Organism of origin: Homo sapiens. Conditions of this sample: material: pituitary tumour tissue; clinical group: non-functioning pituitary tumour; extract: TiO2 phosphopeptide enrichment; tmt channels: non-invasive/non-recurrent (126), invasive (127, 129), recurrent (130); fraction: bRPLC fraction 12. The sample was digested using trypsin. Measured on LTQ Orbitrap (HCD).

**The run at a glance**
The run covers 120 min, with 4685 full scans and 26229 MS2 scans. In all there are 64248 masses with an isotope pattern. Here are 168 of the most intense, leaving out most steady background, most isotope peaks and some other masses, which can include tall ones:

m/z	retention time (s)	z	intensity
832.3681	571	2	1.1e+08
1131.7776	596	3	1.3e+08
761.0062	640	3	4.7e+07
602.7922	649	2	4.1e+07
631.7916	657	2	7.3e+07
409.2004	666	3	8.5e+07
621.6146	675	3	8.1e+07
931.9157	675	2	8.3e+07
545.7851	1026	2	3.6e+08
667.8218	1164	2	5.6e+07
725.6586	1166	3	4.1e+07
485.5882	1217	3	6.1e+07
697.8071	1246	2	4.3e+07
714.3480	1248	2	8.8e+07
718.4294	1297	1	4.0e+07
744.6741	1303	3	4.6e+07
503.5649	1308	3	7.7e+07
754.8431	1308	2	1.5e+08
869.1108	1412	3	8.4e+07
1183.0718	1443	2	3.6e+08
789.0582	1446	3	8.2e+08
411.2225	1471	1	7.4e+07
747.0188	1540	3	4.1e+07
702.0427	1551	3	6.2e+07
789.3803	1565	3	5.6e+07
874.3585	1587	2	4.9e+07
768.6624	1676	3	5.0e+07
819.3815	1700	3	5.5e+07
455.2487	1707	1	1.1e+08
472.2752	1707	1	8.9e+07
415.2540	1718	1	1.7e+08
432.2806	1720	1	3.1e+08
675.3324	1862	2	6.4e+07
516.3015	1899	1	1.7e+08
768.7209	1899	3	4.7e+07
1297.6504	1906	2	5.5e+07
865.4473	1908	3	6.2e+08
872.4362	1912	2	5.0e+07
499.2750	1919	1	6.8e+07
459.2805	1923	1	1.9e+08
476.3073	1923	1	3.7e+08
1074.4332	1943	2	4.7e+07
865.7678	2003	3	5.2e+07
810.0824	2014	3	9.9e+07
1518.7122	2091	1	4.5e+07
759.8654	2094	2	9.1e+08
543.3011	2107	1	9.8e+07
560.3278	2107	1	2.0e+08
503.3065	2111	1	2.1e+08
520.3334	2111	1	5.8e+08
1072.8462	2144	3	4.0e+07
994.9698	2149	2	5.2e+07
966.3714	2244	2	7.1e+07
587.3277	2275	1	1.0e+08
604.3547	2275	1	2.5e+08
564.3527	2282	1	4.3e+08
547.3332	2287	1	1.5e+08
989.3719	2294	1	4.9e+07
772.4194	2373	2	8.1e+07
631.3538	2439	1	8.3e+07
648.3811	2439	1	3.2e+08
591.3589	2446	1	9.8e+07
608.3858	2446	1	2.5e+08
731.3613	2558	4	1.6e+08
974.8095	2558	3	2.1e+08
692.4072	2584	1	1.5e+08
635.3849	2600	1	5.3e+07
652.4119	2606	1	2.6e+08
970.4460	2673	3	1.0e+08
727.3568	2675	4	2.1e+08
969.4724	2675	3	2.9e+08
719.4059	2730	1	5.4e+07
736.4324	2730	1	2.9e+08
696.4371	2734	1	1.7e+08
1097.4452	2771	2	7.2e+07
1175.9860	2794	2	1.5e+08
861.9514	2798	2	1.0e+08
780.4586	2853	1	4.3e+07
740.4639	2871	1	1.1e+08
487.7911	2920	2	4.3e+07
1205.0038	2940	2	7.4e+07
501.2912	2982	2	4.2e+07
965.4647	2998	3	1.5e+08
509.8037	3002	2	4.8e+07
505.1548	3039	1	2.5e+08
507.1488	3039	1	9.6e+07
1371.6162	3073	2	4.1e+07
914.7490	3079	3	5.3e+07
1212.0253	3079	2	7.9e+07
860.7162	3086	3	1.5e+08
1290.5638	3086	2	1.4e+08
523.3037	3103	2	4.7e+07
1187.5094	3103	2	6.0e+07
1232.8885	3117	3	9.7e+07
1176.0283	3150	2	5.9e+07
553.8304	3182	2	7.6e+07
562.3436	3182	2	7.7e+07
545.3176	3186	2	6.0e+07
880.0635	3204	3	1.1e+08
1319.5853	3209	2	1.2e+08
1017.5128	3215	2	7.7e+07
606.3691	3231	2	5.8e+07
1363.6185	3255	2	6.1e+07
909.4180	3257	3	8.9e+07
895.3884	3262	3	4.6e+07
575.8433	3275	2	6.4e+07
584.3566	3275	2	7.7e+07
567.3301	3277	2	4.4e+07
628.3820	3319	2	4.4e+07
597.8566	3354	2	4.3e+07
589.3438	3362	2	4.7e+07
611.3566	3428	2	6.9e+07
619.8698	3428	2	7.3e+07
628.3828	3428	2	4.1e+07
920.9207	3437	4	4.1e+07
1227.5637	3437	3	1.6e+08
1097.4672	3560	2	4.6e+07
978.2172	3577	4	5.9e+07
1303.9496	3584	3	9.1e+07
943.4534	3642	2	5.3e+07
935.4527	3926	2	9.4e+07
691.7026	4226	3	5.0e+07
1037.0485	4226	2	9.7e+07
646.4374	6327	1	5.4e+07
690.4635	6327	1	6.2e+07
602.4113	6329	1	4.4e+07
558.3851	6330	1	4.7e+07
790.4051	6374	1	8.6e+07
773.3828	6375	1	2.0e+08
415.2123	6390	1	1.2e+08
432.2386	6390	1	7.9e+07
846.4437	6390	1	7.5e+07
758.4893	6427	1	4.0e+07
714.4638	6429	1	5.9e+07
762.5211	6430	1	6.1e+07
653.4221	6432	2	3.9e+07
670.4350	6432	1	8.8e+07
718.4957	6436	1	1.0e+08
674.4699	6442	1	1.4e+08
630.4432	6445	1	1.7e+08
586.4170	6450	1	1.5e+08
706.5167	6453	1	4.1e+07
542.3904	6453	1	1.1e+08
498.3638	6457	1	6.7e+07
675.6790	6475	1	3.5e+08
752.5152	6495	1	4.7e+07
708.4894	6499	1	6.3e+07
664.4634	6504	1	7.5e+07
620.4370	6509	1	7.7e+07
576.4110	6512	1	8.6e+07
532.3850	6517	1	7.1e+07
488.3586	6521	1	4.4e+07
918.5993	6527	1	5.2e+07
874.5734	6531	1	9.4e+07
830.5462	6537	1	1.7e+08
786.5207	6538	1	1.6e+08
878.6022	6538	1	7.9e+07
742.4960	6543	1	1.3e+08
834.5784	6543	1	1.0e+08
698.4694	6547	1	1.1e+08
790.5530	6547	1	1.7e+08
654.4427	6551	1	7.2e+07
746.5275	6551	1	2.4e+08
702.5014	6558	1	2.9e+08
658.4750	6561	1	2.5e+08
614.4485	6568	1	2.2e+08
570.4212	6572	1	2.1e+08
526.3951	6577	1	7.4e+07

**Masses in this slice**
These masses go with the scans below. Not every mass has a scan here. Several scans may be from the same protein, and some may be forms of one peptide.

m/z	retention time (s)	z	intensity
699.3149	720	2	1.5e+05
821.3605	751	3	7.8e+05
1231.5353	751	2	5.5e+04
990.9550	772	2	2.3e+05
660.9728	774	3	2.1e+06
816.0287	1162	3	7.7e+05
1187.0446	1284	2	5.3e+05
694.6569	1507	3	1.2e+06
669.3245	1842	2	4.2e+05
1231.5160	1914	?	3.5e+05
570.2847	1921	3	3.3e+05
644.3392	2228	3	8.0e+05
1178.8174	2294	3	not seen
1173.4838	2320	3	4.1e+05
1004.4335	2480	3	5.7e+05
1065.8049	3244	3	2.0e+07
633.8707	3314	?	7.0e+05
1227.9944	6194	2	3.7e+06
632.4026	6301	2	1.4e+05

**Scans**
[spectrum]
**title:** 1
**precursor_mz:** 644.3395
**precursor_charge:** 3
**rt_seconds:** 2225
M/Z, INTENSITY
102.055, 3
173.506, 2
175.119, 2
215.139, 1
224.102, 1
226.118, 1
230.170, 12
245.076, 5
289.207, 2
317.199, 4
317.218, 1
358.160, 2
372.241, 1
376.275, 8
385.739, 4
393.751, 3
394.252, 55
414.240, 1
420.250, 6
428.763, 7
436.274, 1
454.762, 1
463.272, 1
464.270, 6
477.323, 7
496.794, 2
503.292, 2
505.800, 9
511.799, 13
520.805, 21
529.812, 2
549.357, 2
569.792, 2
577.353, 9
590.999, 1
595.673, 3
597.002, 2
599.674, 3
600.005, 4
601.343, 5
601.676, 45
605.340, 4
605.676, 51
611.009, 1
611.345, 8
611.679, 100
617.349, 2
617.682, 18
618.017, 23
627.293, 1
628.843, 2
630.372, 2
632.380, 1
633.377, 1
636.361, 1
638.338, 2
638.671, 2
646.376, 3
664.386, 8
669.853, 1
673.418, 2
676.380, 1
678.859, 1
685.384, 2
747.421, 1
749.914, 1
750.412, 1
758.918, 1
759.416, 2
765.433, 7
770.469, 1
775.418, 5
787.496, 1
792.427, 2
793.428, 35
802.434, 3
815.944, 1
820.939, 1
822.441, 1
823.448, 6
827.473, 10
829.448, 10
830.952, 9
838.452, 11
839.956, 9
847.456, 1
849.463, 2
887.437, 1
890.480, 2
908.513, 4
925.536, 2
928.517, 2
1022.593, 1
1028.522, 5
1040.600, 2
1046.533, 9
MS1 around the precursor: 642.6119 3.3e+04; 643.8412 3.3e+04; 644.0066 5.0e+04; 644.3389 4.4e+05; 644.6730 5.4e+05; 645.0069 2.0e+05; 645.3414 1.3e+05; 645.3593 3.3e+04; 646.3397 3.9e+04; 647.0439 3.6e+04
Labelled peaks: y1+ = 376.28, y2+ = 477.32, y3++ = 317.22, y5+ = 787.50, y5++ = 394.25, y8++ = 569.79, b1+ = 317.20, b2+ = 464.27, b3+ = 577.35, b4+ = 664.39, b5+ = 793.43, b6+ = 890.48, y4-NH3+ = 673.42, y5-NH3+ = 770.47, y5-NH3++ = 385.74, y6-H3PO4++ = 428.76, y8-H3PO4+ = 1040.60, y8-H3PO4++ = 520.81, y10-H3PO4++ = 628.84, y11-H3PO4++ = 685.38, y12-H3PO4++ = 758.92, b4-H2O+ = 646.38, b5-H2O+ = 775.42, b8-H3PO4+ = 1046.53, b11-H3PO4++ = 678.86, a1+ = 289.21, a2+ = 436.27, a3+ = 549.36, a5+ = 765.43, parent-H3PO4+++ = 611.68, parent-H2O+++ = 638.34, E immonium = 102.06, tag ion = 230.17, parent-H2O+++ isotope = 638.67, y12-H3PO4++ isotope = 759.42
Rank 1: (tmt)-SFLSEPSS(ph)PGRTK(tmt)
Conf.: strong, 95%
Protein: Protein virilizer homolog (VIRMA, Q69YN4)

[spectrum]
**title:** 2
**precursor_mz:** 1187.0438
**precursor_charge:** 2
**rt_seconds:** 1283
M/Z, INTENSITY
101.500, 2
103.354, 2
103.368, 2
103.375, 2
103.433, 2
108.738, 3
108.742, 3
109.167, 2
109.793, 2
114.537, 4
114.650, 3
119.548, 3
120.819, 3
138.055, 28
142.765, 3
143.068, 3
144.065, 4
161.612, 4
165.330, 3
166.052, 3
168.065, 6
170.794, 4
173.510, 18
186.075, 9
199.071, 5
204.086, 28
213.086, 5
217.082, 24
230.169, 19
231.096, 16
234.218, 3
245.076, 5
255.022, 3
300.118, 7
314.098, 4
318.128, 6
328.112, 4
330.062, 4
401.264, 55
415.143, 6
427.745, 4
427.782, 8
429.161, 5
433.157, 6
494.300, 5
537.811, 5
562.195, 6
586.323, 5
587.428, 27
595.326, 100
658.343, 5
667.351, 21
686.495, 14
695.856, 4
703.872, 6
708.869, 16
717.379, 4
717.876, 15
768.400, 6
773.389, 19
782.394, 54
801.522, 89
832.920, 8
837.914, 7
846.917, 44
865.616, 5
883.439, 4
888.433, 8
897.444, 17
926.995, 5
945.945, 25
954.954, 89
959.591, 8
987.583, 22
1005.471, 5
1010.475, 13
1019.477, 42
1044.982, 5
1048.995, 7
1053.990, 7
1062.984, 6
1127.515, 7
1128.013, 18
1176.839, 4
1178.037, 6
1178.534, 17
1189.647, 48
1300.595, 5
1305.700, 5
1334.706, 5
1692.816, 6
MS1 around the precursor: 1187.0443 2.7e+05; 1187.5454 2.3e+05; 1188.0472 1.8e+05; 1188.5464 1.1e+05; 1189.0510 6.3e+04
Labelled peaks: b1+ = 587.43, b2+ = 686.50, b3+ = 801.52, b5+ = 987.58, b7+ = 1189.65, b9++ = 667.35, b10++ = 717.88, b11++ = 782.39, b12+ = 1692.82, b12++ = 846.92, b13++ = 897.44, b14++ = 954.95, b15++ = 1019.48, b16++ = 1062.98, b17++ = 1127.52, y2-H2O+ = 231.10, y3-H2O+ = 318.13, y5-H2O+ = 562.20, b9-H2O++ = 658.34, b10-H2O++ = 708.87, b11-H2O++ = 773.39, b12-H2O++ = 837.91, b13-H2O++ = 888.43, b14-H2O++ = 945.95, b15-H2O++ = 1010.48, b16-H2O++ = 1053.99, a5+ = 959.59, parent-H2O++ = 1178.04, parent-NH3++ = 1178.53, int(ES-H2O) = 199.07, int(ES) = 217.08, int(DE) = 245.08, int(TDES) = 433.16, tag ion = 230.17
Rank 1: (tmt)-K(tmt)VDGESDGSTEETDESET
Conf.: very strong, 99%
Protein: Centriolar satellite-associated tubulin polyglutamylase complex regulator 1 (CSTPP1, Q9H6J7)

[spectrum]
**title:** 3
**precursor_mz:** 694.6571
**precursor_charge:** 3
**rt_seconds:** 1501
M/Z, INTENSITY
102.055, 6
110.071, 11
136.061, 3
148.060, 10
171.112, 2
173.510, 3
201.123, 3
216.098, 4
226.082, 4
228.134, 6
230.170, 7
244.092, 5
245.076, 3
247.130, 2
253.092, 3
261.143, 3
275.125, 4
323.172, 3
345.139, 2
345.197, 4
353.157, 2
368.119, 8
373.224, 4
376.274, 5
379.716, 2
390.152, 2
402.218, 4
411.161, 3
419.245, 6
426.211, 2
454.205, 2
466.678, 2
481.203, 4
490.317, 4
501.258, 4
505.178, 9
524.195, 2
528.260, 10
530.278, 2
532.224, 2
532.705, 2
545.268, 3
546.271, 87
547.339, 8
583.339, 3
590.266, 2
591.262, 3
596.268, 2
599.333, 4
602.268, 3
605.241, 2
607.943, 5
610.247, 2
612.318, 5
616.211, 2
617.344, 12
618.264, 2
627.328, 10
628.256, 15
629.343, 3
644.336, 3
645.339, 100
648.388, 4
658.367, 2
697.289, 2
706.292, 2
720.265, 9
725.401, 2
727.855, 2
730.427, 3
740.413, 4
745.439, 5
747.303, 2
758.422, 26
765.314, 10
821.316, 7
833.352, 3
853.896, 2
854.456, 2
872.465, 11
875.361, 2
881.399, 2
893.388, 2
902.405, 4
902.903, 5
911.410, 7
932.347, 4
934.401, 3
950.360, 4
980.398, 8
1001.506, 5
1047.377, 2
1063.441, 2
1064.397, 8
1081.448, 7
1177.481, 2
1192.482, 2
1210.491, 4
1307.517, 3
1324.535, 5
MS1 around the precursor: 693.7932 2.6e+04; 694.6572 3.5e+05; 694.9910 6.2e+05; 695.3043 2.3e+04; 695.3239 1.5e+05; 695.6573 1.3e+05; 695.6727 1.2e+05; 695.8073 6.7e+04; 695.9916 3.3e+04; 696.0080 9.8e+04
Labelled peaks: -
Rank 1: no reliable match

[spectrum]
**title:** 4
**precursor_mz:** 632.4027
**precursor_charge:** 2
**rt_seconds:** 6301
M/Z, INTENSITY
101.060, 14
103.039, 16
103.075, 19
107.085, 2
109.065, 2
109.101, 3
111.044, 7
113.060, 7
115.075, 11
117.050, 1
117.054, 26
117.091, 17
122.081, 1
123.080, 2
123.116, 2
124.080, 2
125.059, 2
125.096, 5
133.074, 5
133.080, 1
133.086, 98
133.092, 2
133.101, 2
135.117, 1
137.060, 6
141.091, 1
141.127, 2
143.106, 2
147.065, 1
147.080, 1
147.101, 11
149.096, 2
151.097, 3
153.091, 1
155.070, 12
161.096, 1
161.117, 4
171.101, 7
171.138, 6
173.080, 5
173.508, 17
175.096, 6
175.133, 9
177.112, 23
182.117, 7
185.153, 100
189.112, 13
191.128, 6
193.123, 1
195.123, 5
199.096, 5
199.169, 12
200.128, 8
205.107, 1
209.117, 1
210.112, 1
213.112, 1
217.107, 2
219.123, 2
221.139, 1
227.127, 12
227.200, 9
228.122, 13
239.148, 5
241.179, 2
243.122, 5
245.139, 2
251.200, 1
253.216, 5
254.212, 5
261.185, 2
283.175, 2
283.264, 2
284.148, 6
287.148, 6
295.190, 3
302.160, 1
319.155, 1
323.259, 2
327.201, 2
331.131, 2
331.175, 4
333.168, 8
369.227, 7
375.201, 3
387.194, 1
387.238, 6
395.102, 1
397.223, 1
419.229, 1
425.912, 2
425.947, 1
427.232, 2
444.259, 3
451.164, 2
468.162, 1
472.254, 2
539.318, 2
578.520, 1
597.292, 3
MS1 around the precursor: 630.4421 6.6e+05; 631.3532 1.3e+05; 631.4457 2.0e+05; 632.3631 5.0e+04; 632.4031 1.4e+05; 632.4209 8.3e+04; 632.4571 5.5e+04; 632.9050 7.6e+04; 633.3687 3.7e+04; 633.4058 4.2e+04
Labelled peaks: -
Rank 1: unidentified

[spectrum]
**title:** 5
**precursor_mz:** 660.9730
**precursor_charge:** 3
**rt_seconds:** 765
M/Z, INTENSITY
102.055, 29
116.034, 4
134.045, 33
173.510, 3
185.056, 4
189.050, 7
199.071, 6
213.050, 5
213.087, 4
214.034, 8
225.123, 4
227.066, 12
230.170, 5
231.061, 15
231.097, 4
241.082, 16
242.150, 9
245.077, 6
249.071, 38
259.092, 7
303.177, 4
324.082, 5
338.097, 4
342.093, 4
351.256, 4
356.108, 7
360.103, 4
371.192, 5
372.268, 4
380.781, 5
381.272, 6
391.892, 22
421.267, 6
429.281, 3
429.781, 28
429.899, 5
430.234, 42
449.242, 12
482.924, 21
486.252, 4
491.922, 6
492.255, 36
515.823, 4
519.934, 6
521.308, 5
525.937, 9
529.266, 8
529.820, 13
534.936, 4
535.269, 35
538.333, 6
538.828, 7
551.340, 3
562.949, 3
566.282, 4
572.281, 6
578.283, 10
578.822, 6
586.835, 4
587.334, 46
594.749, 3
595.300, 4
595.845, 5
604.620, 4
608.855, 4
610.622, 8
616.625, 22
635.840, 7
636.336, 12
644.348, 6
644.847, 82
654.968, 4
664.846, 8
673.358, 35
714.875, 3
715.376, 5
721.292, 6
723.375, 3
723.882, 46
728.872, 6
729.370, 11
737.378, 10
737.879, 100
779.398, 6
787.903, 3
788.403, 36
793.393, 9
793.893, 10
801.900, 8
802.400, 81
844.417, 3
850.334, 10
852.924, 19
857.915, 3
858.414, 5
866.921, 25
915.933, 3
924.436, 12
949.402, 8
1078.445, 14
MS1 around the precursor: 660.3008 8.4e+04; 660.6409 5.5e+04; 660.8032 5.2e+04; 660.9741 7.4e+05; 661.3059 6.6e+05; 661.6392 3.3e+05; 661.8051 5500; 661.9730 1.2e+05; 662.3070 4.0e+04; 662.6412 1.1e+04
Labelled peaks: y1+ = 134.05, y2+ = 249.07, b2++ = 372.27, b3++ = 429.78, b5++ = 529.82, b6++ = 587.33, b7++ = 644.85, b8++ = 673.36, b9++ = 737.88, b10++ = 802.40, b11++ = 866.92, b12++ = 924.44, y1-H2O+ = 116.03, y2-H2O+ = 231.06, y3-H2O+ = 360.10, b3-NH3++ = 421.27, b5-NH3++ = 521.31, b6-NH3++ = 578.82, b7-H2O++ = 635.84, b7-NH3++ = 636.34, b8-NH3++ = 664.85, b9-H2O++ = 728.87, b9-NH3++ = 729.37, b10-H2O++ = 793.39, b10-NH3++ = 793.89, b11-H2O++ = 857.92, b11-NH3++ = 858.41, parent-H2O+++ = 654.97, int(ED-H2O) = 227.07, int(EE-CO) = 231.10, int(EE-H2O) = 241.08, int(ED) = 245.08, int(EE) = 259.09, E immonium = 102.06, tag ion = 230.17
Rank 1: (tmt)-K(tmt)RDAEDDGEEEDD
Conf.: very strong, 99%
Protein: Acidic leucine-rich nuclear phosphoprotein 32 family member E (ANP32E, Q9BTT0)

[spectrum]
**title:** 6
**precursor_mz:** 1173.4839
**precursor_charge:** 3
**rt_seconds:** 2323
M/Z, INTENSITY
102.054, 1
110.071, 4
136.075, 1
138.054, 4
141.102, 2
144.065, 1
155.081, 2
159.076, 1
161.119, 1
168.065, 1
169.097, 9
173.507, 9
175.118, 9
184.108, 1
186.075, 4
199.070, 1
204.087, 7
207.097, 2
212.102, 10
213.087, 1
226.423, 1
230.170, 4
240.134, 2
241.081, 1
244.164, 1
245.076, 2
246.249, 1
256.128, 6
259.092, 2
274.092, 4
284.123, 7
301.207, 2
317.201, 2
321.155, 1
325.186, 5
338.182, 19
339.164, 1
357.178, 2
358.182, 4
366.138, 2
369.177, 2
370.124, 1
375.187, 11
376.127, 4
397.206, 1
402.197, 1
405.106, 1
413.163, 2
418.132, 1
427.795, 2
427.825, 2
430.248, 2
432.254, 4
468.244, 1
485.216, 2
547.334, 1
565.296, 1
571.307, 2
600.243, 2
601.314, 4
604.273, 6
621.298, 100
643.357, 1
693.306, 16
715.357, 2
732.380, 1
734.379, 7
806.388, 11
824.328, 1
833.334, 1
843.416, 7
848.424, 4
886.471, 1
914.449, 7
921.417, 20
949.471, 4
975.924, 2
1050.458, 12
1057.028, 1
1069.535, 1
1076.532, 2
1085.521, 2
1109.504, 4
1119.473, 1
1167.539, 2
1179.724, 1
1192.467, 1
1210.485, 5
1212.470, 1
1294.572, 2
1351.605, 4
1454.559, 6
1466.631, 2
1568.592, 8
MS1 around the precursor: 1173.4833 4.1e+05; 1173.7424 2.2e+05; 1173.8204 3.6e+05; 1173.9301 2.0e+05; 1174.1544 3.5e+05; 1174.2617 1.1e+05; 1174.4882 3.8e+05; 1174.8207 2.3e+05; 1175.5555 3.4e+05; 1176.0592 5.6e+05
Labelled peaks: y1+ = 175.12, y2+ = 338.18, y5+ = 621.30, y6+ = 734.38, y7+ = 848.42, y8+ = 949.47, y9+ = 1109.50, y11+ = 1294.57, y12+ = 1351.61, y13+ = 1466.63, y17++ = 975.92, b1+ = 317.20, b4+ = 693.31, b5+ = 806.39, b6+ = 921.42, b7+ = 1050.46, b8+ = 1210.49, b10+ = 1454.56, b11+ = 1568.59, y2-NH3+ = 321.16, y5-NH3+ = 604.27, b8-H2O+ = 1192.47, int(PG) = 155.08, int(NP-CO) = 184.11, int(NP) = 212.10, int(DE) = 245.08, int(PGE) = 284.12, int(PNI) = 325.19, int(C(cam)TN) = 376.13, int(IPGE) = 397.21, int(DEC(cam)) = 405.11, int(PNIC(cam)) = 485.22, int(PNIC(cam)D) = 600.24, E immonium = 102.05, Y immonium = 136.08, tag ion = 230.17
Rank 1: (tmt)-SC(cam)TDIDEC(cam)EDNPNIC(cam)DGGQC(cam)TNIPGEYR
Conf.: very strong, 99%
Protein: Fibrillin-1 (FBN1, P35555)

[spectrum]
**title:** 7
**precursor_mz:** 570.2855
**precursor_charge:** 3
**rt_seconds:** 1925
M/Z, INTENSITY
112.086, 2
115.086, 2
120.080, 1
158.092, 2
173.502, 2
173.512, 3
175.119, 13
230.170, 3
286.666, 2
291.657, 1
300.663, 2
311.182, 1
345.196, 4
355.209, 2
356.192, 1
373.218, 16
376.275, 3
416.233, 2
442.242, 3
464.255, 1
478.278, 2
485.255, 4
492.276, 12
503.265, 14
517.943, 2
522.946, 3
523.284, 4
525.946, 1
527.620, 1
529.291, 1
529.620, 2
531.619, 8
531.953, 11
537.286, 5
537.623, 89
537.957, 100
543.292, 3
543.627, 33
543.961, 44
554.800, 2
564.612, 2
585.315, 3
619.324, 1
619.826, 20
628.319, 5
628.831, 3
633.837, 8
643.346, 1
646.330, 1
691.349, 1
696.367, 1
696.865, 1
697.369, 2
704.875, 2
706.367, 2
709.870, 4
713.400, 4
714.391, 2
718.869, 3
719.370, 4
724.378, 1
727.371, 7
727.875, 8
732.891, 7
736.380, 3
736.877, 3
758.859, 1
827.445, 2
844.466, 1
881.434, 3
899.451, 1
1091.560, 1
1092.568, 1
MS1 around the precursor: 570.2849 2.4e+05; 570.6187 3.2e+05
Labelled peaks: y1+ = 175.12, y3+ = 373.22, b1+ = 345.20, b2+ = 416.23, b3+ = 503.27, b5+ = 713.40, b6+ = 827.45, b7++ = 492.28, b8++ = 585.32, y1-NH3+ = 158.09, y3-H2O+ = 355.21, y3-NH3+ = 356.19, y4-H3PO4+ = 442.24, y5-H3PO4+ = 628.32, y9-H3PO4++ = 554.80, y11-H3PO4++ = 633.84, b3-H2O+ = 485.26, b9-H3PO4++ = 619.83, b11-H3PO4++ = 718.87, b11-H2O++ = 758.86, parent-H3PO4+++ = 537.62, parent-NH3+++ = 564.61, R-NH3 immonium = 112.09, tag ion = 230.17, parent-H3PO4+++ isotope = 537.96, b11-H3PO4++ isotope = 719.37
Rank 1: (tmt)-DASPINRWS(ph)PTR
Conf.: very strong, 99%
Protein: Serine/threonine-protein kinase PRP4 homolog (PRP4K, Q13523)

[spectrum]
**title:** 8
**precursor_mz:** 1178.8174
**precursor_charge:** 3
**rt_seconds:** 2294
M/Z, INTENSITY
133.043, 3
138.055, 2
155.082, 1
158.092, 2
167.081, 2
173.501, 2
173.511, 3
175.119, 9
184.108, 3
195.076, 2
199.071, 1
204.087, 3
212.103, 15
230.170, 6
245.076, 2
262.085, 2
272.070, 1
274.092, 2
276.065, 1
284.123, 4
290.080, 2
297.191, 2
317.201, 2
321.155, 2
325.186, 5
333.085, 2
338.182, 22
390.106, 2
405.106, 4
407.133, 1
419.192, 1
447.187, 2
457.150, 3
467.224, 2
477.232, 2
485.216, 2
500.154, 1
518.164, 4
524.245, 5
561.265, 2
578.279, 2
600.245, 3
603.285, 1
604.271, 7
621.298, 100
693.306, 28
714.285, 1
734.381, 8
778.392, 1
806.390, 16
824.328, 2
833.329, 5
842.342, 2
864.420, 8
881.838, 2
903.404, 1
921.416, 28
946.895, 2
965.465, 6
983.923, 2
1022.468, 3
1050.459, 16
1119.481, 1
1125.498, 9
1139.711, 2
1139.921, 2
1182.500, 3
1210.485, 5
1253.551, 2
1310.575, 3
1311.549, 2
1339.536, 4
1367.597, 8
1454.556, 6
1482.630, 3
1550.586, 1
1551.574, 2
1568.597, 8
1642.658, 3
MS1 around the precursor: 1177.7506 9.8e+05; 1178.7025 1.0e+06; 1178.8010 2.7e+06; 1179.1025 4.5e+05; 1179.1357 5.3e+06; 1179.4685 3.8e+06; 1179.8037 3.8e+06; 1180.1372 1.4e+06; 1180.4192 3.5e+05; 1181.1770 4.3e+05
Labelled peaks: -
Rank 1: unidentified

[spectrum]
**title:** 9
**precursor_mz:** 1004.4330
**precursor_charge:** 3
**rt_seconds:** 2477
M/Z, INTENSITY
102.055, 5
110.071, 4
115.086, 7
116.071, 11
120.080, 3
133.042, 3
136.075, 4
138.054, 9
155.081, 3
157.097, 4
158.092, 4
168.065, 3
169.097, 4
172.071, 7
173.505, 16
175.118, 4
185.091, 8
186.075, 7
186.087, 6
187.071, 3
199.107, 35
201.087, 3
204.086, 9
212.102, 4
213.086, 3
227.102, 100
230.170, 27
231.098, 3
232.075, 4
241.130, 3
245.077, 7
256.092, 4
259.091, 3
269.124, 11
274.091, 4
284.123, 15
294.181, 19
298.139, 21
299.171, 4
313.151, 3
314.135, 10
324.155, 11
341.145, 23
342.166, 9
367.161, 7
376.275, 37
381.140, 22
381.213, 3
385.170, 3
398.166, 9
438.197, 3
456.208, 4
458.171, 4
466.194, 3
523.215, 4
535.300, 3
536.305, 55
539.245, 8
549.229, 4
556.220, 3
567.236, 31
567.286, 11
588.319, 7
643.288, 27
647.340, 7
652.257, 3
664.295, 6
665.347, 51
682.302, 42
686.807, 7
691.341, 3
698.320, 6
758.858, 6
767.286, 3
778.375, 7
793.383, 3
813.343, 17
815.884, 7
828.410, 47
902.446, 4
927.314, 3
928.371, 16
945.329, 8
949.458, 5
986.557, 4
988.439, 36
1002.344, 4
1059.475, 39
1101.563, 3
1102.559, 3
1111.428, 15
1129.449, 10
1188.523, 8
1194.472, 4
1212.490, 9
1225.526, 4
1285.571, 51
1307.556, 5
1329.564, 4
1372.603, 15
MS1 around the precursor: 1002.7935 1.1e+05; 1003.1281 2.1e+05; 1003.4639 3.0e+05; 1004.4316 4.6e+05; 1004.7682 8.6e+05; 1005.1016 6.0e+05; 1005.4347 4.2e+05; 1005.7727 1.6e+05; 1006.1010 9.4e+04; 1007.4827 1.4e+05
Labelled peaks: y1+ = 376.28, y2+ = 536.31, y3+ = 665.35, y4+ = 828.41, y5+ = 988.44, y6+ = 1059.48, y7+ = 1188.52, y8+ = 1285.57, y8++ = 643.29, y9+ = 1372.60, y9++ = 686.81, y21++ = 1307.56, b2+ = 172.07, b3+ = 269.12, b4+ = 398.17, b7+ = 691.34, b8+ = 778.38, y3-H2O+ = 647.34, b4-NH3+ = 381.14, a3+ = 241.13, int(PPV) = 294.18, int(PEA) = 298.14, int(SPE) = 314.14, int(PEP) = 324.16, int(NPE) = 341.15, int(PPVS) = 381.21, int(SPEA) = 385.17, int(NPEP) = 438.20, int(PEAC(cam)) = 458.17, E immonium = 102.06, C(cam) immonium = 133.04, Y immonium = 136.08, tag ion = 230.17
Rank 1: GNPEPPVSGEMDDNSLSPEAC(cam)YEC(cam)K(tmt)
Conf.: very strong, 99%
Protein: Fibrillin-1 (FBN1, P35555)

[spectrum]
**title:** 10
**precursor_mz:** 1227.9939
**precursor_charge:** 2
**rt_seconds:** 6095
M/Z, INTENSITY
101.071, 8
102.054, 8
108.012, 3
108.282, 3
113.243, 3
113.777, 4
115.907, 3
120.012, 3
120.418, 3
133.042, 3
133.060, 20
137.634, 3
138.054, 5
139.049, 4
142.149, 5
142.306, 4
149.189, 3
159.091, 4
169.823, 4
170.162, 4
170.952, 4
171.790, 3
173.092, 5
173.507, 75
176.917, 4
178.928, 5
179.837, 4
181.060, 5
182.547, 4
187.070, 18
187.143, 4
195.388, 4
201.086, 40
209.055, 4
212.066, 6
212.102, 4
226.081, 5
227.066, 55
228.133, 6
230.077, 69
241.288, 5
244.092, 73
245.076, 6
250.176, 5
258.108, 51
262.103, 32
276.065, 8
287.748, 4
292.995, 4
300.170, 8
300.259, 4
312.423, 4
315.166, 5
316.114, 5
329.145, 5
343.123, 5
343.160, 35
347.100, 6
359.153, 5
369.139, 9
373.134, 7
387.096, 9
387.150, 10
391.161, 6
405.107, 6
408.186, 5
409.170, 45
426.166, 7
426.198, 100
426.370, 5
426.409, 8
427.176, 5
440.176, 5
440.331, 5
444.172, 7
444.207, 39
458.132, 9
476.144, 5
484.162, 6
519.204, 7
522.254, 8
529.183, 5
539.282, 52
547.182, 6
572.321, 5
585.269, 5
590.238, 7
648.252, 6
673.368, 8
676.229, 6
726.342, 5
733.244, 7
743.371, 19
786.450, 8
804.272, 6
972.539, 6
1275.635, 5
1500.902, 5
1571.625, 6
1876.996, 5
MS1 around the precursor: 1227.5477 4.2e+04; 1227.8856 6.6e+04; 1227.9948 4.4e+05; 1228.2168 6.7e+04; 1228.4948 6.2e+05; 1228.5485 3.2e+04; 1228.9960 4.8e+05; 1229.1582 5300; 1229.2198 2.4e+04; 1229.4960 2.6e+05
Labelled peaks: -
Rank 1: no reliable match

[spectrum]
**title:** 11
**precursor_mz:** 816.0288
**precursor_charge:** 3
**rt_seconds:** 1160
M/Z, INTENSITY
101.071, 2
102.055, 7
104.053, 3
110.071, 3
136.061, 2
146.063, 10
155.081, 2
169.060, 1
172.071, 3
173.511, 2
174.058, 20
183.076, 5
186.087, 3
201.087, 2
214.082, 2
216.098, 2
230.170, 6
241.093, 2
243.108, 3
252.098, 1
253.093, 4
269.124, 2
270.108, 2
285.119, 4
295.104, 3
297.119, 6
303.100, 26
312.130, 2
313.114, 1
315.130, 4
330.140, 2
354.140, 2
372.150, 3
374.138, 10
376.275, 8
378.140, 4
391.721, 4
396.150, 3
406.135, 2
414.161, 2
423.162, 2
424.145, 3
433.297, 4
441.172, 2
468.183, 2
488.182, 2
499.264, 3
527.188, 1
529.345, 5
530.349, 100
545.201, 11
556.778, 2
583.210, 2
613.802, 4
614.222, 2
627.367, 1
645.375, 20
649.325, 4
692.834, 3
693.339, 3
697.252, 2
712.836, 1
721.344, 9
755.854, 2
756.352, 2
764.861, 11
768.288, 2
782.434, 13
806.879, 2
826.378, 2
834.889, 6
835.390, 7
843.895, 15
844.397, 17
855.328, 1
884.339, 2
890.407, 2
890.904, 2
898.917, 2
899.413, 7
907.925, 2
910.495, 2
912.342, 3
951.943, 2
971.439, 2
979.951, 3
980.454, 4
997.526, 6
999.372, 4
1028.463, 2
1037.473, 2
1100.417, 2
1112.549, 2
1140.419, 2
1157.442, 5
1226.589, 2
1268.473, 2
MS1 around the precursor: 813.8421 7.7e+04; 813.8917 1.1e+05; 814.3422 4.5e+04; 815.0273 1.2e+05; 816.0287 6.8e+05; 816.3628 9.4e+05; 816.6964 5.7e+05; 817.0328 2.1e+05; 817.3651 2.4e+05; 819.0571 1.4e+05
Labelled peaks: y1+ = 376.28, y2+ = 433.30, y3+ = 530.35, y4+ = 645.38, y5+ = 782.43, y5++ = 391.72, y6+ = 910.50, y7+ = 997.53, y7++ = 499.26, y8+ = 1112.55, y8++ = 556.78, y9+ = 1226.59, y9++ = 613.80, y10++ = 649.33, y11++ = 692.83, y12++ = 721.34, y13++ = 764.86, y15++ = 843.90, y16++ = 907.93, y18++ = 979.95, b1+ = 174.06, b2+ = 303.10, b3+ = 374.14, b4+ = 488.18, b5+ = 545.20, y4-H2O+ = 627.37, y12-NH3++ = 712.84, y13-H2O++ = 755.85, y13-NH3++ = 756.35, y14-NH3++ = 806.88, y15-H2O++ = 834.89, y15-NH3++ = 835.39, y16-H2O++ = 898.92, y16-NH3++ = 899.41, y18-NH3++ = 971.44, y19-NH3++ = 1028.46, b5-H2O+ = 527.19, b6-H2O+ = 614.22, a1+ = 146.06, int(PG) = 155.08, int(NG) = 172.07, int(EA-H2O) = 183.08, int(AN) = 186.09, int(EA) = 201.09, int(SQ) = 216.10, int(ANG) = 243.11, int(HD) = 253.09, int(DPG) = 270.11, int(EAN-H2O) = 297.12, int(EAN) = 315.13, int(ANGS) = 330.14, int(EANG) = 372.15, int(DSQH) = 468.18, Q immonium = 101.07, E immonium = 102.06, M immonium = 104.05, H immonium = 110.07, tag ion = 230.17, y11++ isotope = 693.34, y15++ isotope = 844.40, y18++ isotope = 980.45
Rank 1: (ac)-MEANGSQGTSGSANDSQHDPGK(tmt)
Conf.: very strong, 99%
Protein: RNA-binding protein Musashi homolog 2 (MSI2, Q96DH6)

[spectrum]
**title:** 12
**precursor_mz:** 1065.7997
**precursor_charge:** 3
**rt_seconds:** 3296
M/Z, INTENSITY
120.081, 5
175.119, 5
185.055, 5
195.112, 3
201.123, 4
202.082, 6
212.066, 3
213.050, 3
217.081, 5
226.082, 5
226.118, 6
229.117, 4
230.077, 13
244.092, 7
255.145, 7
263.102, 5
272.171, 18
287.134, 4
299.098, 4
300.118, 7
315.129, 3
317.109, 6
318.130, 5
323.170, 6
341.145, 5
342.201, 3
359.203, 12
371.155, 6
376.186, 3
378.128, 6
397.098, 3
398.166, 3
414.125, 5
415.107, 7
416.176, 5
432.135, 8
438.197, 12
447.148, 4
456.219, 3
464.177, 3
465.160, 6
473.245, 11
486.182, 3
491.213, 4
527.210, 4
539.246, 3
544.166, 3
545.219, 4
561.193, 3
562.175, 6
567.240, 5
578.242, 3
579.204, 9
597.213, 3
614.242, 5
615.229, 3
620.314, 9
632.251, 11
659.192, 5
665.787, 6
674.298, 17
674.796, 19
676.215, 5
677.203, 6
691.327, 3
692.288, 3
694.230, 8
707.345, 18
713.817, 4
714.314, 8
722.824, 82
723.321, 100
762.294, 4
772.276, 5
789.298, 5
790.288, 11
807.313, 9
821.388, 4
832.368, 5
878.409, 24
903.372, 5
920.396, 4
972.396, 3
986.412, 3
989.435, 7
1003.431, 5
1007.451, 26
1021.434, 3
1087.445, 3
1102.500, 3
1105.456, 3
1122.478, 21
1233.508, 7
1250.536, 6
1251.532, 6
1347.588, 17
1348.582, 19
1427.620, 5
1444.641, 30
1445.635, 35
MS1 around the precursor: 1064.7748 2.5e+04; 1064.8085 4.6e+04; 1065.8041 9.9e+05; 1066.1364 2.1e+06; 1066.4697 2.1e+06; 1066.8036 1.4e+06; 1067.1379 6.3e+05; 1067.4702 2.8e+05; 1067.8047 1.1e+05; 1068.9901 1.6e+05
Labelled peaks: y1+ = 175.12, y7+ = 903.37, y2-NH3+ = 287.13, y8-H2O+ = 972.40
Rank 1: (tmt)-SMMSPMAERSMMSAYERSM(ox)MSAYER
Conf.: very weak, 25%

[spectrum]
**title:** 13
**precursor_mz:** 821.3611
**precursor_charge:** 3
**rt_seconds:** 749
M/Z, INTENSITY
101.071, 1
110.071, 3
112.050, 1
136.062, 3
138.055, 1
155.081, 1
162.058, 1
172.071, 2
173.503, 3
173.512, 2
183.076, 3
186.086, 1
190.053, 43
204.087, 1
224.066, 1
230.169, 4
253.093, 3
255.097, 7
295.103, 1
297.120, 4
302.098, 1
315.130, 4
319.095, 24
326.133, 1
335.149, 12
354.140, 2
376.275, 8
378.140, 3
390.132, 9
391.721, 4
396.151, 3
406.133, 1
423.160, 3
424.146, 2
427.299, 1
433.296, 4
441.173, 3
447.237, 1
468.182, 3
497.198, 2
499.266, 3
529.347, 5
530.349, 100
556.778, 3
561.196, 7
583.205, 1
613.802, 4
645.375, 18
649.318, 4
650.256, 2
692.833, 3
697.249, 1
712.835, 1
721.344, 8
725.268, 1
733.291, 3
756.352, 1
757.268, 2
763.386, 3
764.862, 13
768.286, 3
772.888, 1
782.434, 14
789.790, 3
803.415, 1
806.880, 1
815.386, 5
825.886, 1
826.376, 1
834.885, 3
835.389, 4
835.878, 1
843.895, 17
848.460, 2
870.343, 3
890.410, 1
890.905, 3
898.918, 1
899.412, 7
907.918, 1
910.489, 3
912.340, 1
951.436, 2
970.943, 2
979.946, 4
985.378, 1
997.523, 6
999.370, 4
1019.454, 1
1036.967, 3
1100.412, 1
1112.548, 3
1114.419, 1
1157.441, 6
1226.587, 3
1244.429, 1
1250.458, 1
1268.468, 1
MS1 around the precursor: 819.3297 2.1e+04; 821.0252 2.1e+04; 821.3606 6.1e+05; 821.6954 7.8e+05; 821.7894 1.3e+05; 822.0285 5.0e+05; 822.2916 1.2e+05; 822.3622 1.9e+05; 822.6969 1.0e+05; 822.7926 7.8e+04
Relative to scan 11, the neutral mass is about 16.00 Da heavier. The peaks in common include that scan's y9++, y10++, y11++, y12++, y13++, y15++, y16++ and y18++. Shifted by that mass: scan 11's b1+ to 190.05, b2+ to 319.10, b3+ to 390.13, b5+ to 561.20.
Labelled peaks: y1+ = 376.28, y2+ = 433.30, y3+ = 530.35, y4+ = 645.38, y5+ = 782.43, y5++ = 391.72, y6+ = 910.49, y7+ = 997.52, y7++ = 499.27, y8+ = 1112.55, y8++ = 556.78, y9+ = 1226.59, y9++ = 613.80, y10++ = 649.32, y11++ = 692.83, y12++ = 721.34, y13++ = 764.86, y14++ = 815.39, y15++ = 843.90, y16++ = 907.92, y17++ = 951.44, y18++ = 979.95, y19++ = 1036.97, b1+ = 190.05, b2+ = 319.10, b3+ = 390.13, b5+ = 561.20, y6-NH3++ = 447.24, y12-NH3++ = 712.84, y13-NH3++ = 756.35, y15-H2O++ = 834.89, y15-NH3++ = 835.39, y16-H2O++ = 898.92, y16-NH3++ = 899.41, y18-H2O++ = 970.94, b2-CH4SO+ = 255.10, b3-CH4SO+ = 326.13, b5-CH4SO+ = 497.20, a1+ = 162.06, int(PG) = 155.08, int(NG) = 172.07, int(AN) = 186.09, int(HD) = 253.09, int(EAN-H2O) = 297.12, int(EAN) = 315.13, int(DSQH) = 468.18, Q immonium = 101.07, H immonium = 110.07, tag ion = 230.17
Rank 1: (ac)-M(ox)EANGSQGTSGSANDSQHDPGK(tmt)
Conf.: very strong, 99%
Protein: RNA-binding protein Musashi homolog 2 (MSI2, Q96DH6)

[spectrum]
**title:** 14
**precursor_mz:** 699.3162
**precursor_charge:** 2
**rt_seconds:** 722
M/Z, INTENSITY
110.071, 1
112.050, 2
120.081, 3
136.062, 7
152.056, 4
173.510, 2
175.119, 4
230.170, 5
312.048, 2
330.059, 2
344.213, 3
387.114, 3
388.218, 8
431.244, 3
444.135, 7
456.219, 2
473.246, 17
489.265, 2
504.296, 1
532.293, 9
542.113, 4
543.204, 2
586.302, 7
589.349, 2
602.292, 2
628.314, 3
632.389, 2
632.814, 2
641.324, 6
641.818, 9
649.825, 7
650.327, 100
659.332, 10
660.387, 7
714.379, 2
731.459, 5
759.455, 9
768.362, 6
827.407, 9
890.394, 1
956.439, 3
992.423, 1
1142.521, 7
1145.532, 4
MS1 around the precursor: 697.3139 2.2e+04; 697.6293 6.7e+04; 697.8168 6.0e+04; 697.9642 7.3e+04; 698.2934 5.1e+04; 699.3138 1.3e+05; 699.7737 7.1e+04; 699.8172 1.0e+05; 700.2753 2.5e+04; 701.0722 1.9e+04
Labelled peaks: y1+ = 175.12, y5+ = 473.25, y6+ = 602.29, b1+ = 344.21, b2+ = 431.24, b3+ = 532.29, y5-NH3+ = 456.22, y8-H3PO4+ = 768.36, y10-H3PO4+ = 956.44, b6-H3PO4+ = 827.41, a3+ = 504.30, parent-H3PO4++ = 650.33, tag ion = 230.17
Rank 1: (tmt)-NSTPS(ph)EPGSGR
Conf.: very strong, 98%
Protein: Hepatoma-derived growth factor (HDGF, P51858)

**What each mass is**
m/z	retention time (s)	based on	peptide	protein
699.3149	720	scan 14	(tmt)-NSTPS(ph)EPGSGR	HDGF
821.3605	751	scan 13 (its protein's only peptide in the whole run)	(ac)-M(ox)EANGSQGTSGSANDSQHDPGK(tmt)	MSI2 (rests on one peptide)
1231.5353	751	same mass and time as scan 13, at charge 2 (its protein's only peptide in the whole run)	(ac)-M(ox)EANGSQGTSGSANDSQHDPGK(tmt)	MSI2 (rests on one peptide)
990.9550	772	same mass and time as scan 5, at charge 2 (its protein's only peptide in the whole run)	(tmt)-K(tmt)RDAEDDGEEEDD	ANP32E (rests on one peptide)
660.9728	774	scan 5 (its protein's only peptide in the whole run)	(tmt)-K(tmt)RDAEDDGEEEDD	ANP32E (rests on one peptide)
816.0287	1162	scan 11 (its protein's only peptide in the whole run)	(ac)-MEANGSQGTSGSANDSQHDPGK(tmt)	MSI2 (rests on one peptide)
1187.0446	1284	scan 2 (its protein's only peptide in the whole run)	(tmt)-K(tmt)VDGESDGSTEETDESET	CSTPP1 (rests on one peptide)
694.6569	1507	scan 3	unknown	-
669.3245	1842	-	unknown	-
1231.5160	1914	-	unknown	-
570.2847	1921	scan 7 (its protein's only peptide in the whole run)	(tmt)-DASPINRWS(ph)PTR	PRP4K (rests on one peptide)
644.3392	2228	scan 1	(tmt)-SFLSEPSS(ph)PGRTK(tmt)	VIRMA
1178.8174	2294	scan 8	unknown	-
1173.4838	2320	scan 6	(tmt)-SC(cam)TDIDEC(cam)EDNPNIC(cam)DGGQC(cam)TNIPGEYR	FBN1
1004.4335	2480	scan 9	GNPEPPVSGEMDDNSLSPEAC(cam)YEC(cam)K(tmt)	FBN1
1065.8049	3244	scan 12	(tmt)-SMMSPMAERSMMSAYERSM(ox)MSAYER (only a guess)	-
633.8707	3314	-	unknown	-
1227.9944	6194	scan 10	unknown	-
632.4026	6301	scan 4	unknown	-

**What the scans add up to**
- Scans 6 and 9: 2 peptides of Fibrillin-1 (FBN1, P35555). These scans cover residues 1235-1262 and 2695-2719 of its 2871 residues.